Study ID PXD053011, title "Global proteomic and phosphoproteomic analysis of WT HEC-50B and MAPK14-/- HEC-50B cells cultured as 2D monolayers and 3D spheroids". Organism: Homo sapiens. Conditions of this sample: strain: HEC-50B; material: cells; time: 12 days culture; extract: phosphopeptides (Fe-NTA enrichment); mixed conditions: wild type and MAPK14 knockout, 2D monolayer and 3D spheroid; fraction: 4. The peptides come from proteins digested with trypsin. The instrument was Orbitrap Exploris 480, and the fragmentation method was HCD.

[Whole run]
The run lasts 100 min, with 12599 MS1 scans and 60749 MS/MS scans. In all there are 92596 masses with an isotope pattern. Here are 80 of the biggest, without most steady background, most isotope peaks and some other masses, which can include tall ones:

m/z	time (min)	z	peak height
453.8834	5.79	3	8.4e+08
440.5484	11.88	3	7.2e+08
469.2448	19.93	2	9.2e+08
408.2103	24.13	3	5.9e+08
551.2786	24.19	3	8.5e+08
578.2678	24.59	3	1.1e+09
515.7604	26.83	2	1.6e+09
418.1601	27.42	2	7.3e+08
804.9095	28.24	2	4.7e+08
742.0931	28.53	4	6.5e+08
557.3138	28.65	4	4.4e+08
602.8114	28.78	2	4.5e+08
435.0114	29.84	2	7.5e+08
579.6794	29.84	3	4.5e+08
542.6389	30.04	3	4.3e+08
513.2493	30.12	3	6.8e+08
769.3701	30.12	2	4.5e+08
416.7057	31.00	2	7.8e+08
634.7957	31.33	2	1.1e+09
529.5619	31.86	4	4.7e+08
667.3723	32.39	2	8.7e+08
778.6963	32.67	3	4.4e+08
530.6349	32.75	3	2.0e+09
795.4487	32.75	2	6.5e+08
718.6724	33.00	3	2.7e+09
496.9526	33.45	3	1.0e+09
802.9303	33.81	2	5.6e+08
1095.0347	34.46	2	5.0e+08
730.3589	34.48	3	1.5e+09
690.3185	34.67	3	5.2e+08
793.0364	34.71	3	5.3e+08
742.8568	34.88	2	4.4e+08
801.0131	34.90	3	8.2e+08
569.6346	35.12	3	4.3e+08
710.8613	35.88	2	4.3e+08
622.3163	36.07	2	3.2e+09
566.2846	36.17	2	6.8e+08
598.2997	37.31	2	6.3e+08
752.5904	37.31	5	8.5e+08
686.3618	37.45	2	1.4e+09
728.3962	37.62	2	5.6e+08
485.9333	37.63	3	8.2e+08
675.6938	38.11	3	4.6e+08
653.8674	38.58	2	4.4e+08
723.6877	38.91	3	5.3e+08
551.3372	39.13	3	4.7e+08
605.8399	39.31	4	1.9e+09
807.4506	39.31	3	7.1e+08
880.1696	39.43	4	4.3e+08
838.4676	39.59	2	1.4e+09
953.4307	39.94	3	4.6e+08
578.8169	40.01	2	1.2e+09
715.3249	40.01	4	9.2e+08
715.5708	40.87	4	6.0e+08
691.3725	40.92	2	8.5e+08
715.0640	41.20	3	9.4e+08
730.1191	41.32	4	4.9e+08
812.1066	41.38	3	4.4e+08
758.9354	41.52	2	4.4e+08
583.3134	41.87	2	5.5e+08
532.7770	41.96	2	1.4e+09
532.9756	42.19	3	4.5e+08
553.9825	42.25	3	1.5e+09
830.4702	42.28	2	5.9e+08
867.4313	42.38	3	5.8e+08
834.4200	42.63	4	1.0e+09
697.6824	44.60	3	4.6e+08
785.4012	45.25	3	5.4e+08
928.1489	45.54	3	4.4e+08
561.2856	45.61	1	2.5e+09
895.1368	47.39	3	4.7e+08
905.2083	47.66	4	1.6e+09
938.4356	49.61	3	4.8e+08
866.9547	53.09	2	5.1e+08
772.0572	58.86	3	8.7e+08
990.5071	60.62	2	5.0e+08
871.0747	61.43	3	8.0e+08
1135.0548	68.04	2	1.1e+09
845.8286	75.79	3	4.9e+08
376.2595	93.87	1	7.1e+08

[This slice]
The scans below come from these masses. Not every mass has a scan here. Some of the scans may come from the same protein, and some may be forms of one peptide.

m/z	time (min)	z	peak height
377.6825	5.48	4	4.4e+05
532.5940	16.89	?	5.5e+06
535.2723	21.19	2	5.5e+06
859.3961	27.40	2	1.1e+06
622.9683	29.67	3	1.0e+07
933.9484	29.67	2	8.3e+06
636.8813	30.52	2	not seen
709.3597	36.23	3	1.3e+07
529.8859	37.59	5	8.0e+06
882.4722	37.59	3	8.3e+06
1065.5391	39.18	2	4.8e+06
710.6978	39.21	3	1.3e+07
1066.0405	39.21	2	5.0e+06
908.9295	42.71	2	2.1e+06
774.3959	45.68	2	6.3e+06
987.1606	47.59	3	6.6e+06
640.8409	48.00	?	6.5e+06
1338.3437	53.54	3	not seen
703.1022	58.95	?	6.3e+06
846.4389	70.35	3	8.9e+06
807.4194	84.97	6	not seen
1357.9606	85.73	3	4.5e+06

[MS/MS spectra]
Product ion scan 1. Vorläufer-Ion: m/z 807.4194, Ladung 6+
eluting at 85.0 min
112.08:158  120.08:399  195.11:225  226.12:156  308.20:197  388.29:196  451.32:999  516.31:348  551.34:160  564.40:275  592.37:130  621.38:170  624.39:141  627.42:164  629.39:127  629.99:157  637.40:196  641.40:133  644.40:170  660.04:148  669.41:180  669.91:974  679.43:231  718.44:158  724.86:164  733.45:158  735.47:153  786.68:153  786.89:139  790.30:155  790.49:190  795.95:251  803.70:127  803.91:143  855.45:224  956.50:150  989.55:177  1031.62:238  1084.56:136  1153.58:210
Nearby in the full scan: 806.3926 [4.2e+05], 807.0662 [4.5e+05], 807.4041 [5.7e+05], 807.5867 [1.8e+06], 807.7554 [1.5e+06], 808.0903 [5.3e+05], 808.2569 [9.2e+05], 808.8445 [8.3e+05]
Proposed peptides:
1) (tmtpro)-FTSSQTQS(ph)PTPPK(tmtpro)PPS(ph)PSFELGLSSFPPLPGAAGNLK(tmtpro) (0.30)
2) (tmtpro)-FTSSQTQSPT(ph)PPK(tmtpro)PPS(ph)PSFELGLSSFPPLPGAAGNLK(tmtpro) (0.10)
3) (tmtpro)-FTSSQTQS(ph)PTPPK(tmtpro)PPSPSFELGLS(ph)SFPPLPGAAGNLK(tmtpro) (0.10)
4) (tmtpro)-FTSSQTQS(ph)PTPPK(tmtpro)PPSPS(ph)FELGLSSFPPLPGAAGNLK(tmtpro) (0.10)
Positional isomers that this scan does not fully resolve.
Source protein: La-related protein 4B (LARP4B, Q92615), if the peptide is right
Peak assignments (best match): {"Imm-F": 120.08, "internal PP": 195.11, "internal PGA": 226.12, "internal PPL": 308.20, "y1": 451.32, "y8²⁺": 516.31, "y2": 564.40, "y10²⁺": 621.38, "internal PPK(tmtpro)": 627.42, "y11²⁺": 669.91, "y4-NH3": 718.44, "y4": 735.47, "b5": 855.45, "b6": 956.50, "b13-H3PO4²⁺": 989.55, "y8": 1031.62, "b7": 1084.56, "b8-H3PO4": 1153.58}

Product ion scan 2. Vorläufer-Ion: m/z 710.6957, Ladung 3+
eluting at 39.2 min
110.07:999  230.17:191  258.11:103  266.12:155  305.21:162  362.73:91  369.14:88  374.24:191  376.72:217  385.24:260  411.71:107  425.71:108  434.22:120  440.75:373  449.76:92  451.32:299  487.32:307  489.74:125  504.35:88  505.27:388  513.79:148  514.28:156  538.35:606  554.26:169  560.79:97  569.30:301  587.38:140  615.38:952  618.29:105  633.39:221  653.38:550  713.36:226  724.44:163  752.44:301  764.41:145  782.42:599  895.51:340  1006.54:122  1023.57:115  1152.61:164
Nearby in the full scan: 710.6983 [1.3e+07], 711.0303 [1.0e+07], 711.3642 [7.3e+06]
Proposed peptides:
1) (tmtpro)-S(ph)LQHQEQLEDSK(tmtpro) (0.99)
Source protein: Protein PIMREG (PIMREG, Q9BSJ6)
Peak assignments: {"Imm-H": 110.07, "internal QE": 258.11, "internal QH": 266.12, "intact tag": 305.21, "b4-H3PO4²⁺": 376.72, "b4²⁺": 425.71, "b5-H3PO4²⁺": 440.75, "y1": 451.32, "b2-H3PO4": 487.32, "b5²⁺": 489.74, "b6-H3PO4²⁺": 505.27, "y2": 538.35, "b6²⁺": 554.26, "b7-H3PO4²⁺": 569.30, "b3-H3PO4": 615.38, "b7²⁺": 618.29, "y3": 653.38, "b3": 713.36, "b4-H3PO4": 752.44, "y4-H2O": 764.41, "y4": 782.42, "y5": 895.51, "y6-NH3": 1006.54, "y6": 1023.57, "y7": 1152.61}

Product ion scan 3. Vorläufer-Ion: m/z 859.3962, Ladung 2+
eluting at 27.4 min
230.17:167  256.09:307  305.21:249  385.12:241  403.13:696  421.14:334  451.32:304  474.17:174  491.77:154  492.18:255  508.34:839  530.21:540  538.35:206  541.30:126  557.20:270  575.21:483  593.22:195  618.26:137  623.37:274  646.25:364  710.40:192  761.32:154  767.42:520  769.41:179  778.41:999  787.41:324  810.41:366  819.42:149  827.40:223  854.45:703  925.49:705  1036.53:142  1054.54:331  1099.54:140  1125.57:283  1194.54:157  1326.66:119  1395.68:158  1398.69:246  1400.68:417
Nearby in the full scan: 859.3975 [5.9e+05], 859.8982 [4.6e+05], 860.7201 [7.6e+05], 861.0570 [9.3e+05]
Proposed peptides:
1) (ac)-SGSM(ox)ATAEASGSDGK(tmtpro) (0.99)
Source protein: Cytochrome b5 type B (CYB5B, O43169)
Peak assignments: {"b3-H2O": 256.09, "intact tag": 305.21, "b4-H2O": 403.13, "b4": 421.14, "y1": 451.32, "b5-H2O": 474.17, "b5": 492.18, "y2": 508.34, "b6-H2O": 575.21, "b6": 593.22, "y3": 623.37, "b7-H2O": 646.25, "y4": 710.40, "y5": 767.42, "precursor-CH4SO²⁺": 827.40, "y6": 854.45, "y7": 925.49, "y8-H2O": 1036.53, "y8": 1054.54, "y9": 1125.57}

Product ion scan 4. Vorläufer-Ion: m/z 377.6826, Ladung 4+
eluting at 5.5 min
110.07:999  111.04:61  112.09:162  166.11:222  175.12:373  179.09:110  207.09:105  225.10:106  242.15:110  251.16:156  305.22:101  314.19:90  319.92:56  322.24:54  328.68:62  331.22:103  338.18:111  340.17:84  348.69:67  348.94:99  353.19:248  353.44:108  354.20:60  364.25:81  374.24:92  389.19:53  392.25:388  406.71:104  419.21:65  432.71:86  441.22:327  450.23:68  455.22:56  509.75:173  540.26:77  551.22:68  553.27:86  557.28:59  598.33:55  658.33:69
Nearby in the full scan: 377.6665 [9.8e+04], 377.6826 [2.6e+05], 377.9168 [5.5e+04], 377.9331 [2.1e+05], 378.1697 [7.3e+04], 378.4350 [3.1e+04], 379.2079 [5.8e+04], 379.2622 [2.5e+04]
Proposed peptides:
1) (tmtpro)-SHS(ph)HTQDRR (0.95)
Source protein: Storkhead-box protein 2 (STOX2, Q9P2F5)
Peak assignments: {"Imm-H": 110.07, "Imm-R-NH3": 112.09, "y2²⁺": 166.11, "y1": 175.12, "intact tag": 305.22, "y2-NH3": 314.19, "y2": 331.22, "y5²⁺": 338.18, "precursor-H3PO4⁴⁺": 353.19, "precursor-H3PO4⁴⁺ iso1": 353.44, "a1": 364.25, "b1": 392.25, "y6²⁺": 406.71, "y7-H3PO4²⁺": 441.22, "y8-H3PO4²⁺": 509.75, "b7-H3PO4²⁺": 540.26, "y4-NH3": 557.28, "b3-H3PO4": 598.33, "y5-NH3": 658.33}

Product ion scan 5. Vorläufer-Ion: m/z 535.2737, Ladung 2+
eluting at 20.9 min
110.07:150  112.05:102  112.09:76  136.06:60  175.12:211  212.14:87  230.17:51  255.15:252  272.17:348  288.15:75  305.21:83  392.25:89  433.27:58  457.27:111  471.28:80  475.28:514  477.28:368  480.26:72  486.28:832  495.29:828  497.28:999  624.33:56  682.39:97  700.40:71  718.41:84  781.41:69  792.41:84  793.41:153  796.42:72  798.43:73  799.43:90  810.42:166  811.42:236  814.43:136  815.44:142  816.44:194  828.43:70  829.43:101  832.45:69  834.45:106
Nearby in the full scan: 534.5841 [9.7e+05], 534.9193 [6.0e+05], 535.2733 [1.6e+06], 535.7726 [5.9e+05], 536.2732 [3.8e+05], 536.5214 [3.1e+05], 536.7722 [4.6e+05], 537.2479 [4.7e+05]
Proposed peptides:
1) (tmtpro)-ST(ph)PGAPR (0.95)
Source protein: La-related protein 4B (LARP4B, Q92615)
Peak assignments: {"Imm-R-NH3": 112.09, "y1": 175.12, "y2-NH3": 255.15, "y2": 272.17, "intact tag": 305.21, "b1": 392.25, "b2-H3PO4": 475.28, "y5-NH3": 480.26, "precursor-H3PO4²⁺": 486.28, "y5": 497.28, "b5-H3PO4": 700.40}

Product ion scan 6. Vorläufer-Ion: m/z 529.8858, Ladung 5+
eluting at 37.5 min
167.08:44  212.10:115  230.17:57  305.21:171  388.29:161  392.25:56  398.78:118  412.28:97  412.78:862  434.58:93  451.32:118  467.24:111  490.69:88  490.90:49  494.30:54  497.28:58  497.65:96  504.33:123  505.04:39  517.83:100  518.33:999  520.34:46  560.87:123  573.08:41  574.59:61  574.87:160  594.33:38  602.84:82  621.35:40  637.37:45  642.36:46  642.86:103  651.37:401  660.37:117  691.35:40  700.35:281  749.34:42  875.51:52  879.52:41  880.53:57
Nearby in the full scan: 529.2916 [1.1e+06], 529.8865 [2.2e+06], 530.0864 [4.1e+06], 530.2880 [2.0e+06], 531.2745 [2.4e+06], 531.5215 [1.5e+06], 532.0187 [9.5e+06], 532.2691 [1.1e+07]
Proposed peptides:
1) (tmtpro)-SK(tmtpro)PNLPSESRS(ph)RS(ph)K(tmtpro) (0.25)
2) (tmtpro)-SK(tmtpro)PNLPSES(ph)RSRS(ph)K(tmtpro) (0.20)
3) (tmtpro)-SK(tmtpro)PNLPS(ph)ESRSRS(ph)K(tmtpro) (0.15)
4) (tmtpro)-SK(tmtpro)PNLPSES(ph)RS(ph)RSK(tmtpro) (0.10)
Positional isomers that this scan does not fully resolve.
Source protein: Serine/arginine-rich splicing factor 4 (SRSF4, Q08170), if the peptide is right
Peak assignments (best match): {"internal PN": 212.10, "intact tag": 305.21, "b1": 392.25, "b2²⁺": 412.78, "y1": 451.32, "b4²⁺": 518.33, "y2-H3PO4": 520.34, "b5²⁺": 574.87, "y9-H3PO4²⁺": 700.35, "y9²⁺": 749.34}

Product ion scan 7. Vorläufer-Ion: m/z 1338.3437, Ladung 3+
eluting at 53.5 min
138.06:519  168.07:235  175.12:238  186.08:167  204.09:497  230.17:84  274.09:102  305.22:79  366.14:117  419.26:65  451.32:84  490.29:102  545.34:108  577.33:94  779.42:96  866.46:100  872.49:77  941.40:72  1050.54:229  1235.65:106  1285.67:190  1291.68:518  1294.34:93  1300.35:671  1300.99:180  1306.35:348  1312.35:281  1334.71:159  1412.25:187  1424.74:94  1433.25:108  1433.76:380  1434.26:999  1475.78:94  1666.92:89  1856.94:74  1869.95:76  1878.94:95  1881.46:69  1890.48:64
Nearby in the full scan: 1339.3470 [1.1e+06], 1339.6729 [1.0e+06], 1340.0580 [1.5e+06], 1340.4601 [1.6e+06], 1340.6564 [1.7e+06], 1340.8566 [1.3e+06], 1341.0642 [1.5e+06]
Proposed peptides:
1) (tmtpro)-GGASTTSTT(ph)PTPTPSSTSTSRPVPTAQLSPTEISAVR (0.65)
2) (tmtpro)-GGASTTST(ph)TPTPTPSSTSTSRPVPTAQLSPTEISAVR (0.10)
3) (tmtpro)-GGASTTSTTPTPTPSSTSTSRPVPTAQLS(ph)PTEISAVR (0.05)
Positional isomers that this scan does not fully resolve.
Source protein: Nucleolar protein 4-like (NOL4L, Q96MY1), if the peptide is right
Peak assignments (best match): {"y1": 175.12, "intact tag": 305.22, "b2": 419.26, "b3": 490.29, "y5": 545.34, "b4": 577.33, "b6": 779.42, "b7": 866.46, "y8": 872.49, "b9-H3PO4": 1050.54, "y25²⁺": 1285.67, "y28-NH3²⁺": 1424.74, "y28²⁺": 1433.25}

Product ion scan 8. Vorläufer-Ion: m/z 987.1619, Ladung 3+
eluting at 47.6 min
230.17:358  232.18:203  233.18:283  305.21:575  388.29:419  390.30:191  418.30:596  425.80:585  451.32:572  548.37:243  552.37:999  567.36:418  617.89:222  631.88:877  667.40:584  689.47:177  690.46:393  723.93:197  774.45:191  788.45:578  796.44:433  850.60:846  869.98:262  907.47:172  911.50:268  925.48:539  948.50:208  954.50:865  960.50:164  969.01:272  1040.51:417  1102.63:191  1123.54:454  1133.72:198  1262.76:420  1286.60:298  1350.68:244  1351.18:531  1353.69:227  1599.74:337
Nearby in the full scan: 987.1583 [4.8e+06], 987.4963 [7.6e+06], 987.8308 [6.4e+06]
Proposed peptides:
1) (tmtpro)-LK(tmtpro)PGEEPSEYT(ph)DEEDTK(tmtpro) (0.99)
Source protein: Membrane-associated progesterone receptor component 2 (PGRMC2, O15173)
Peak assignments: {"intact tag": 305.21, "a1": 390.30, "b1": 418.30, "b2²⁺": 425.80, "y1": 451.32, "y2": 552.37, "b5²⁺": 567.36, "b6²⁺": 631.88, "y3": 667.40, "b8²⁺": 723.93, "b9²⁺": 788.45, "y4": 796.44, "b2": 850.60, "b10²⁺": 869.98, "y5-H2O": 907.47, "b11-H3PO4²⁺": 911.50, "y5": 925.48, "precursor-H3PO4³⁺": 954.50, "b12-H3PO4²⁺": 969.01, "y6": 1040.51, "y7-H3PO4": 1123.54, "b5": 1133.72, "b6": 1262.76, "y8-H3PO4": 1286.60, "y11-H3PO4": 1599.74}

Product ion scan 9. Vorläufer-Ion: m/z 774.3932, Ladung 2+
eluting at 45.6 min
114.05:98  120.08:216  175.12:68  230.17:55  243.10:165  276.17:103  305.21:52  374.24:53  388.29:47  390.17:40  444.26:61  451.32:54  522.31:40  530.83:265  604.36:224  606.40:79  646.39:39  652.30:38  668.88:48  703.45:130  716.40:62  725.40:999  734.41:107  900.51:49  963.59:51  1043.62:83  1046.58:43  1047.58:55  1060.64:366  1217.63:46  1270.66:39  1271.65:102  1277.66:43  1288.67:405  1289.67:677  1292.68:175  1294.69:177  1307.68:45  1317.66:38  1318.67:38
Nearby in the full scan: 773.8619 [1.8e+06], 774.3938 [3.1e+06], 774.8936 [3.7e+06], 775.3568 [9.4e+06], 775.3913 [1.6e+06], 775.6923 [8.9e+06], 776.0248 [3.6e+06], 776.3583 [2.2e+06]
Proposed peptides:
1) (ac)-AEFPSK(tmtpro)VS(ph)TR (0.75)
2) (ac)-AEFPS(ph)K(tmtpro)VSTR (0.20)
Positional isomers that this scan does not fully resolve.
Source protein: Plasmolipin (PLLP, Q9Y342)
Peak assignments (best match): {"b1": 114.05, "Imm-F": 120.08, "y1": 175.12, "b2": 243.10, "y2": 276.17, "intact tag": 305.21, "b3": 390.17, "y4-H3PO4": 444.26, "y7-H3PO4²⁺": 530.83, "y8-H3PO4²⁺": 604.36, "y9-H3PO4²⁺": 668.88, "precursor-H3PO4²⁺": 725.40, "y6-H3PO4": 963.59, "y7-H3PO4": 1060.64, "y8-NH3": 1288.67}

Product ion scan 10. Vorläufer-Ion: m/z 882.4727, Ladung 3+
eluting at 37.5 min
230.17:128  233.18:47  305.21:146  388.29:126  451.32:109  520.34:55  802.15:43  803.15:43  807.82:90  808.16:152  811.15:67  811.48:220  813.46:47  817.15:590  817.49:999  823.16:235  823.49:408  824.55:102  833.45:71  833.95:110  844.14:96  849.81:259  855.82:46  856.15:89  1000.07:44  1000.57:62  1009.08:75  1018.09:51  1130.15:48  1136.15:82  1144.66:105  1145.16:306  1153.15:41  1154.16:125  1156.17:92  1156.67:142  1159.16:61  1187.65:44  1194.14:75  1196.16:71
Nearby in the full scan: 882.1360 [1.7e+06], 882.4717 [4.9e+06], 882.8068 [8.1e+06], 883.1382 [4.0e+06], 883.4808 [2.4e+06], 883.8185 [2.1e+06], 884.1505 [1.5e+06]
Proposed peptides:
1) (tmtpro)-SK(tmtpro)PNLPSESRS(ph)RS(ph)K(tmtpro) (0.15)
2) (tmtpro)-SK(tmtpro)PNLPS(ph)ESRSRS(ph)K(tmtpro) (0.15)
3) (tmtpro)-SK(tmtpro)PNLPSES(ph)RSRS(ph)K(tmtpro) (0.15)
Positional isomers that this scan does not fully resolve.
Source protein: Serine/arginine-rich splicing factor 4 (SRSF4, Q08170), if the peptide is right
Peak assignments (best match): {"intact tag": 305.21, "y1": 451.32, "y2-H3PO4": 520.34, "b2": 824.55, "precursor-H3PO4³⁺": 849.81}

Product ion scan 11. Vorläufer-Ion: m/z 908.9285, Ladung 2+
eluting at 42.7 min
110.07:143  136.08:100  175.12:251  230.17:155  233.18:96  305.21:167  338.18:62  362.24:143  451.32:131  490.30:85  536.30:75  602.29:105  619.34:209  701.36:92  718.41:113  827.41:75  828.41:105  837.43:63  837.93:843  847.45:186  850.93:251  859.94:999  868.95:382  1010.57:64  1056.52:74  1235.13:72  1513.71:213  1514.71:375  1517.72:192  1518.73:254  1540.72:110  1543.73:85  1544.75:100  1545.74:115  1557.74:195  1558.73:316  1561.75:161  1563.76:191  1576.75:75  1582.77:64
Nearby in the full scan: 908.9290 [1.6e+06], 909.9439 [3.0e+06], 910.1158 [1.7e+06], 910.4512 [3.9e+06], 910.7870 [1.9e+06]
Proposed peptides:
1) (tmtpro)-GQEVETS(ph)VTYYR isolated at M+1 (0.65)
2) (tmtpro)-GQEVET(ph)SVTYYR isolated at M+1 (0.30)
Positional isomers that this scan does not fully resolve.
Source protein: Cytochrome b5 type B (CYB5B, O43169)
Peak assignments (best match): {"Imm-Y": 136.08, "y1": 175.12, "intact tag": 305.21, "y2": 338.18, "b1": 362.24, "b2": 490.30, "y4": 602.29, "b3": 619.34, "y5": 701.36, "b4": 718.41, "b5": 847.45}

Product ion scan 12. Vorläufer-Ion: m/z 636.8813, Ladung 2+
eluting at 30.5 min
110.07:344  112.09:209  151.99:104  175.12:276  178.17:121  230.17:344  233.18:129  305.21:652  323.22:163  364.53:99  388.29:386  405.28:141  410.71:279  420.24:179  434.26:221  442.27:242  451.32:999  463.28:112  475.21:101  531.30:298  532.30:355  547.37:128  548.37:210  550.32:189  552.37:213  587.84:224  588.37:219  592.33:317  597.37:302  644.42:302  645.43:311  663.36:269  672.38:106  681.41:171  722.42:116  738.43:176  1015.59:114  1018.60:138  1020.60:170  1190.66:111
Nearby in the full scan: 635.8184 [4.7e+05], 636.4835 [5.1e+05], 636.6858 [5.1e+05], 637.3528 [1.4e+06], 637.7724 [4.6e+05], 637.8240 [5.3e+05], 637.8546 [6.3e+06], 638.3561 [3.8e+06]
Proposed peptides: unidentified

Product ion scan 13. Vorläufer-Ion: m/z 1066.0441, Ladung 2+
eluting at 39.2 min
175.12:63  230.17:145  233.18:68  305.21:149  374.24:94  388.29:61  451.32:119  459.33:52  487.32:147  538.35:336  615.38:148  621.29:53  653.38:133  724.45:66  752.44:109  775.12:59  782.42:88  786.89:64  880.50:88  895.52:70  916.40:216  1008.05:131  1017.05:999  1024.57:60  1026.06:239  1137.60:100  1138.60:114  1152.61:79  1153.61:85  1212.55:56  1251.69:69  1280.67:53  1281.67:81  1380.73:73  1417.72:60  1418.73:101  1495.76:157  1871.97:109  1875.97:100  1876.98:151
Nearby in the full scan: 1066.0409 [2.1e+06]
Proposed peptides:
1) (tmtpro)-S(ph)LQHQEQLEDSK(tmtpro) isolated at M+1 (0.99)
Source protein: Protein PIMREG (PIMREG, Q9BSJ6)
Peak assignments: {"intact tag": 305.21, "y1": 451.32, "b2-H3PO4": 487.32, "y2": 538.35, "b3-H3PO4": 615.38, "y3": 653.38, "b4-H3PO4": 752.44, "y4": 782.42, "b5-H3PO4": 880.50, "b7-H3PO4": 1137.60, "b7-H3PO4 iso1": 1138.60, "y7": 1152.61, "y7 iso1": 1153.61, "y8": 1280.67, "y8 iso1": 1281.67, "y9": 1417.72, "y9 iso1": 1418.73}

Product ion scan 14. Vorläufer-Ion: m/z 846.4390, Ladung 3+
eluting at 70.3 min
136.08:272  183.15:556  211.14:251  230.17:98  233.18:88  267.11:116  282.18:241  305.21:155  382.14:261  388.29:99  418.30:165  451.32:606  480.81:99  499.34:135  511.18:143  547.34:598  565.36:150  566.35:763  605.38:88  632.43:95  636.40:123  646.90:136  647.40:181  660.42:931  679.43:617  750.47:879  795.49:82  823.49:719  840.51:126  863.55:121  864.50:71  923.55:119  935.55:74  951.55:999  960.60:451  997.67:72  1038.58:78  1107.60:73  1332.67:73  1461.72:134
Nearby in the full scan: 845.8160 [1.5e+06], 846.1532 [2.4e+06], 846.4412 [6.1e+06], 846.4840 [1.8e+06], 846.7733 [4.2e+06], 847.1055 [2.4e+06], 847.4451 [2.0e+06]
Proposed peptides:
1) (tmtpro)-LEIYQSS(ph)QDEPIALDK(tmtpro) (0.95)
Source protein: Nucleolar protein 4-like (NOL4L, Q96MY1)
Peak assignments: {"Imm-Y": 136.08, "internal PI-CO": 183.15, "internal PI": 211.14, "internal PIA": 282.18, "intact tag": 305.21, "b1": 418.30, "y1": 451.32, "y6²⁺": 480.81, "b2": 547.34, "y2": 566.35, "a3": 632.43, "b3": 660.42, "y3": 679.43, "y4": 750.47, "a4": 795.49, "b4": 823.49, "y5": 863.55, "a5": 923.55, "b5": 951.55, "y6": 960.60, "b6": 1038.58, "b7-H3PO4": 1107.60}

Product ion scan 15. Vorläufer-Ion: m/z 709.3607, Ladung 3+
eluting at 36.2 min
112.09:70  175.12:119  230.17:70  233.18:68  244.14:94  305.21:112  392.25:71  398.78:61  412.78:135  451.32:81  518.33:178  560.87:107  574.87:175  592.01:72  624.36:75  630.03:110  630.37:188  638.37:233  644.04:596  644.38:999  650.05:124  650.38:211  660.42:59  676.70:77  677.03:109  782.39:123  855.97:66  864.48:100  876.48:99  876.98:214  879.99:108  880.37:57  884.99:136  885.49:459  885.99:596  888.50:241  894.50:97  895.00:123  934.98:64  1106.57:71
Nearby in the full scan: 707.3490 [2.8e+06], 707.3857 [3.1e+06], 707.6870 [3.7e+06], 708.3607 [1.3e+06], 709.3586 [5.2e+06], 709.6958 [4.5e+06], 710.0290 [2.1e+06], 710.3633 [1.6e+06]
Proposed peptides:
1) (tmtpro)-SK(tmtpro)PNLPSES(ph)RS(ph)R (0.40)
2) (tmtpro)-SK(tmtpro)PNLPS(ph)ESRS(ph)R (0.35)
3) (tmtpro)-SK(tmtpro)PNLPS(ph)ES(ph)RSR (0.15)
Positional isomers that this scan does not fully resolve.
Source protein: Serine/arginine-rich splicing factor 4 (SRSF4, Q08170)
Peak assignments (best match): {"Imm-R-NH3": 112.09, "y1": 175.12, "y2-H3PO4": 244.14, "intact tag": 305.21, "b1": 392.25, "b2²⁺": 412.78, "b4²⁺": 518.33, "b5²⁺": 574.87, "precursor-H3PO4³⁺": 676.70, "precursor-H3PO4³⁺ iso1": 677.03, "y7-H3PO4": 880.37}

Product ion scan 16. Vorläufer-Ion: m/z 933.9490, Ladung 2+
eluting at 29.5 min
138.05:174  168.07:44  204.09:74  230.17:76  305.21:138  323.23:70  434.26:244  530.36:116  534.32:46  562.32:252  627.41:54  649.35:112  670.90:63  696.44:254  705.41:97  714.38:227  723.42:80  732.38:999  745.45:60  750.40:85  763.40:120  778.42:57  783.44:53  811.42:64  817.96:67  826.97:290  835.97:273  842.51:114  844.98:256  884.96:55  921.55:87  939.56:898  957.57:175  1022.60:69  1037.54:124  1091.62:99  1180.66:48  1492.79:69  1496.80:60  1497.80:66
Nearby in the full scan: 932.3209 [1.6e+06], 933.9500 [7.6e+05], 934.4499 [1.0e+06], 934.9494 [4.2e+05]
Proposed peptides:
1) (tmtpro)-EQST(ph)PPK(tmtpro)S(ph)PQ (0.99)
Source protein: La-related protein 4B (LARP4B, Q92615)
Peak assignments: {"intact tag": 305.21, "b1": 434.26, "internal PK(tmtpro)": 530.36, "a2": 534.32, "b2": 562.32, "internal PPK(tmtpro)": 627.41, "b3": 649.35, "b4-H3PO4": 732.38, "y4-H3PO4": 745.45, "b8-H3PO4²⁺": 763.40, "y5-H3PO4": 842.51, "precursor-H3PO4²⁺": 884.96, "y6-H3PO4": 939.56, "y6": 1037.54}

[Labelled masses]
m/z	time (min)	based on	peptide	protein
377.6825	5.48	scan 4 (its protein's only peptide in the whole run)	(tmtpro)-SHS(ph)HTQDRR	STOX2 (rests on one peptide)
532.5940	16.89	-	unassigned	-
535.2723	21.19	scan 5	(tmtpro)-ST(ph)PGAPR	LARP4B
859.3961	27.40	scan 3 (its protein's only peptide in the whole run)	(ac)-SGSM(ox)ATAEASGSDGK(tmtpro)	CYB5B (rests on one peptide)
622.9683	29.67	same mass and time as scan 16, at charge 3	(tmtpro)-EQST(ph)PPK(tmtpro)S(ph)PQ	LARP4B
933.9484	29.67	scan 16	(tmtpro)-EQST(ph)PPK(tmtpro)S(ph)PQ	LARP4B
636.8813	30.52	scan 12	unassigned	-
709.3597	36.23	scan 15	(tmtpro)-SK(tmtpro)PNLPSES(ph)RS(ph)R (site uncertain)	SRSF4
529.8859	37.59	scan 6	(tmtpro)-SK(tmtpro)PNLPSESRS(ph)RS(ph)K(tmtpro) (only a guess)	SRSF4, if the peptide is right
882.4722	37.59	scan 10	(tmtpro)-SK(tmtpro)PNLPSESRS(ph)RS(ph)K(tmtpro) (only a guess)	SRSF4, if the peptide is right
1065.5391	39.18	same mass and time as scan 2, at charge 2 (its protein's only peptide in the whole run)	(tmtpro)-S(ph)LQHQEQLEDSK(tmtpro)	PIMREG (rests on one peptide)
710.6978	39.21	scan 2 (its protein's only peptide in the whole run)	(tmtpro)-S(ph)LQHQEQLEDSK(tmtpro)	PIMREG (rests on one peptide)
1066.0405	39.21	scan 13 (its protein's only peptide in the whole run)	(tmtpro)-S(ph)LQHQEQLEDSK(tmtpro) isolated at M+1	PIMREG (rests on one peptide)
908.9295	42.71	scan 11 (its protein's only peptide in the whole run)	(tmtpro)-GQEVETS(ph)VTYYR isolated at M+1 (site uncertain)	CYB5B (rests on one peptide)
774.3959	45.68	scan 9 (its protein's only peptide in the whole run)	(ac)-AEFPSK(tmtpro)VS(ph)TR (site uncertain)	PLLP (rests on one peptide)
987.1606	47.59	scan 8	(tmtpro)-LK(tmtpro)PGEEPSEYT(ph)DEEDTK(tmtpro)	PGRMC2
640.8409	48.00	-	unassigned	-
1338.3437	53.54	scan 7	(tmtpro)-GGASTTSTT(ph)PTPTPSSTSTSRPVPTAQLSPTEISAVR (uncertain)	NOL4L, if the peptide is right
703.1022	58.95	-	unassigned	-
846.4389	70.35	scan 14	(tmtpro)-LEIYQSS(ph)QDEPIALDK(tmtpro)	NOL4L
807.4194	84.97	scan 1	(tmtpro)-FTSSQTQS(ph)PTPPK(tmtpro)PPS(ph)PSFELGLSSFPPLPGAAGNLK(tmtpro) (only a guess)	LARP4B, if the peptide is right
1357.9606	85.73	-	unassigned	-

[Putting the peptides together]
- Scans 3 and 11: 2 peptides of Cytochrome b5 type B (CYB5B, O43169). These scans cover residues 2-28 of its 150 residues.
- Scans 5 and 16: 2 peptides of La-related protein 4B (LARP4B, Q92615). These scans cover residues 701-707 and 729-738 of its 738 residues. Scan 1 may belong here too.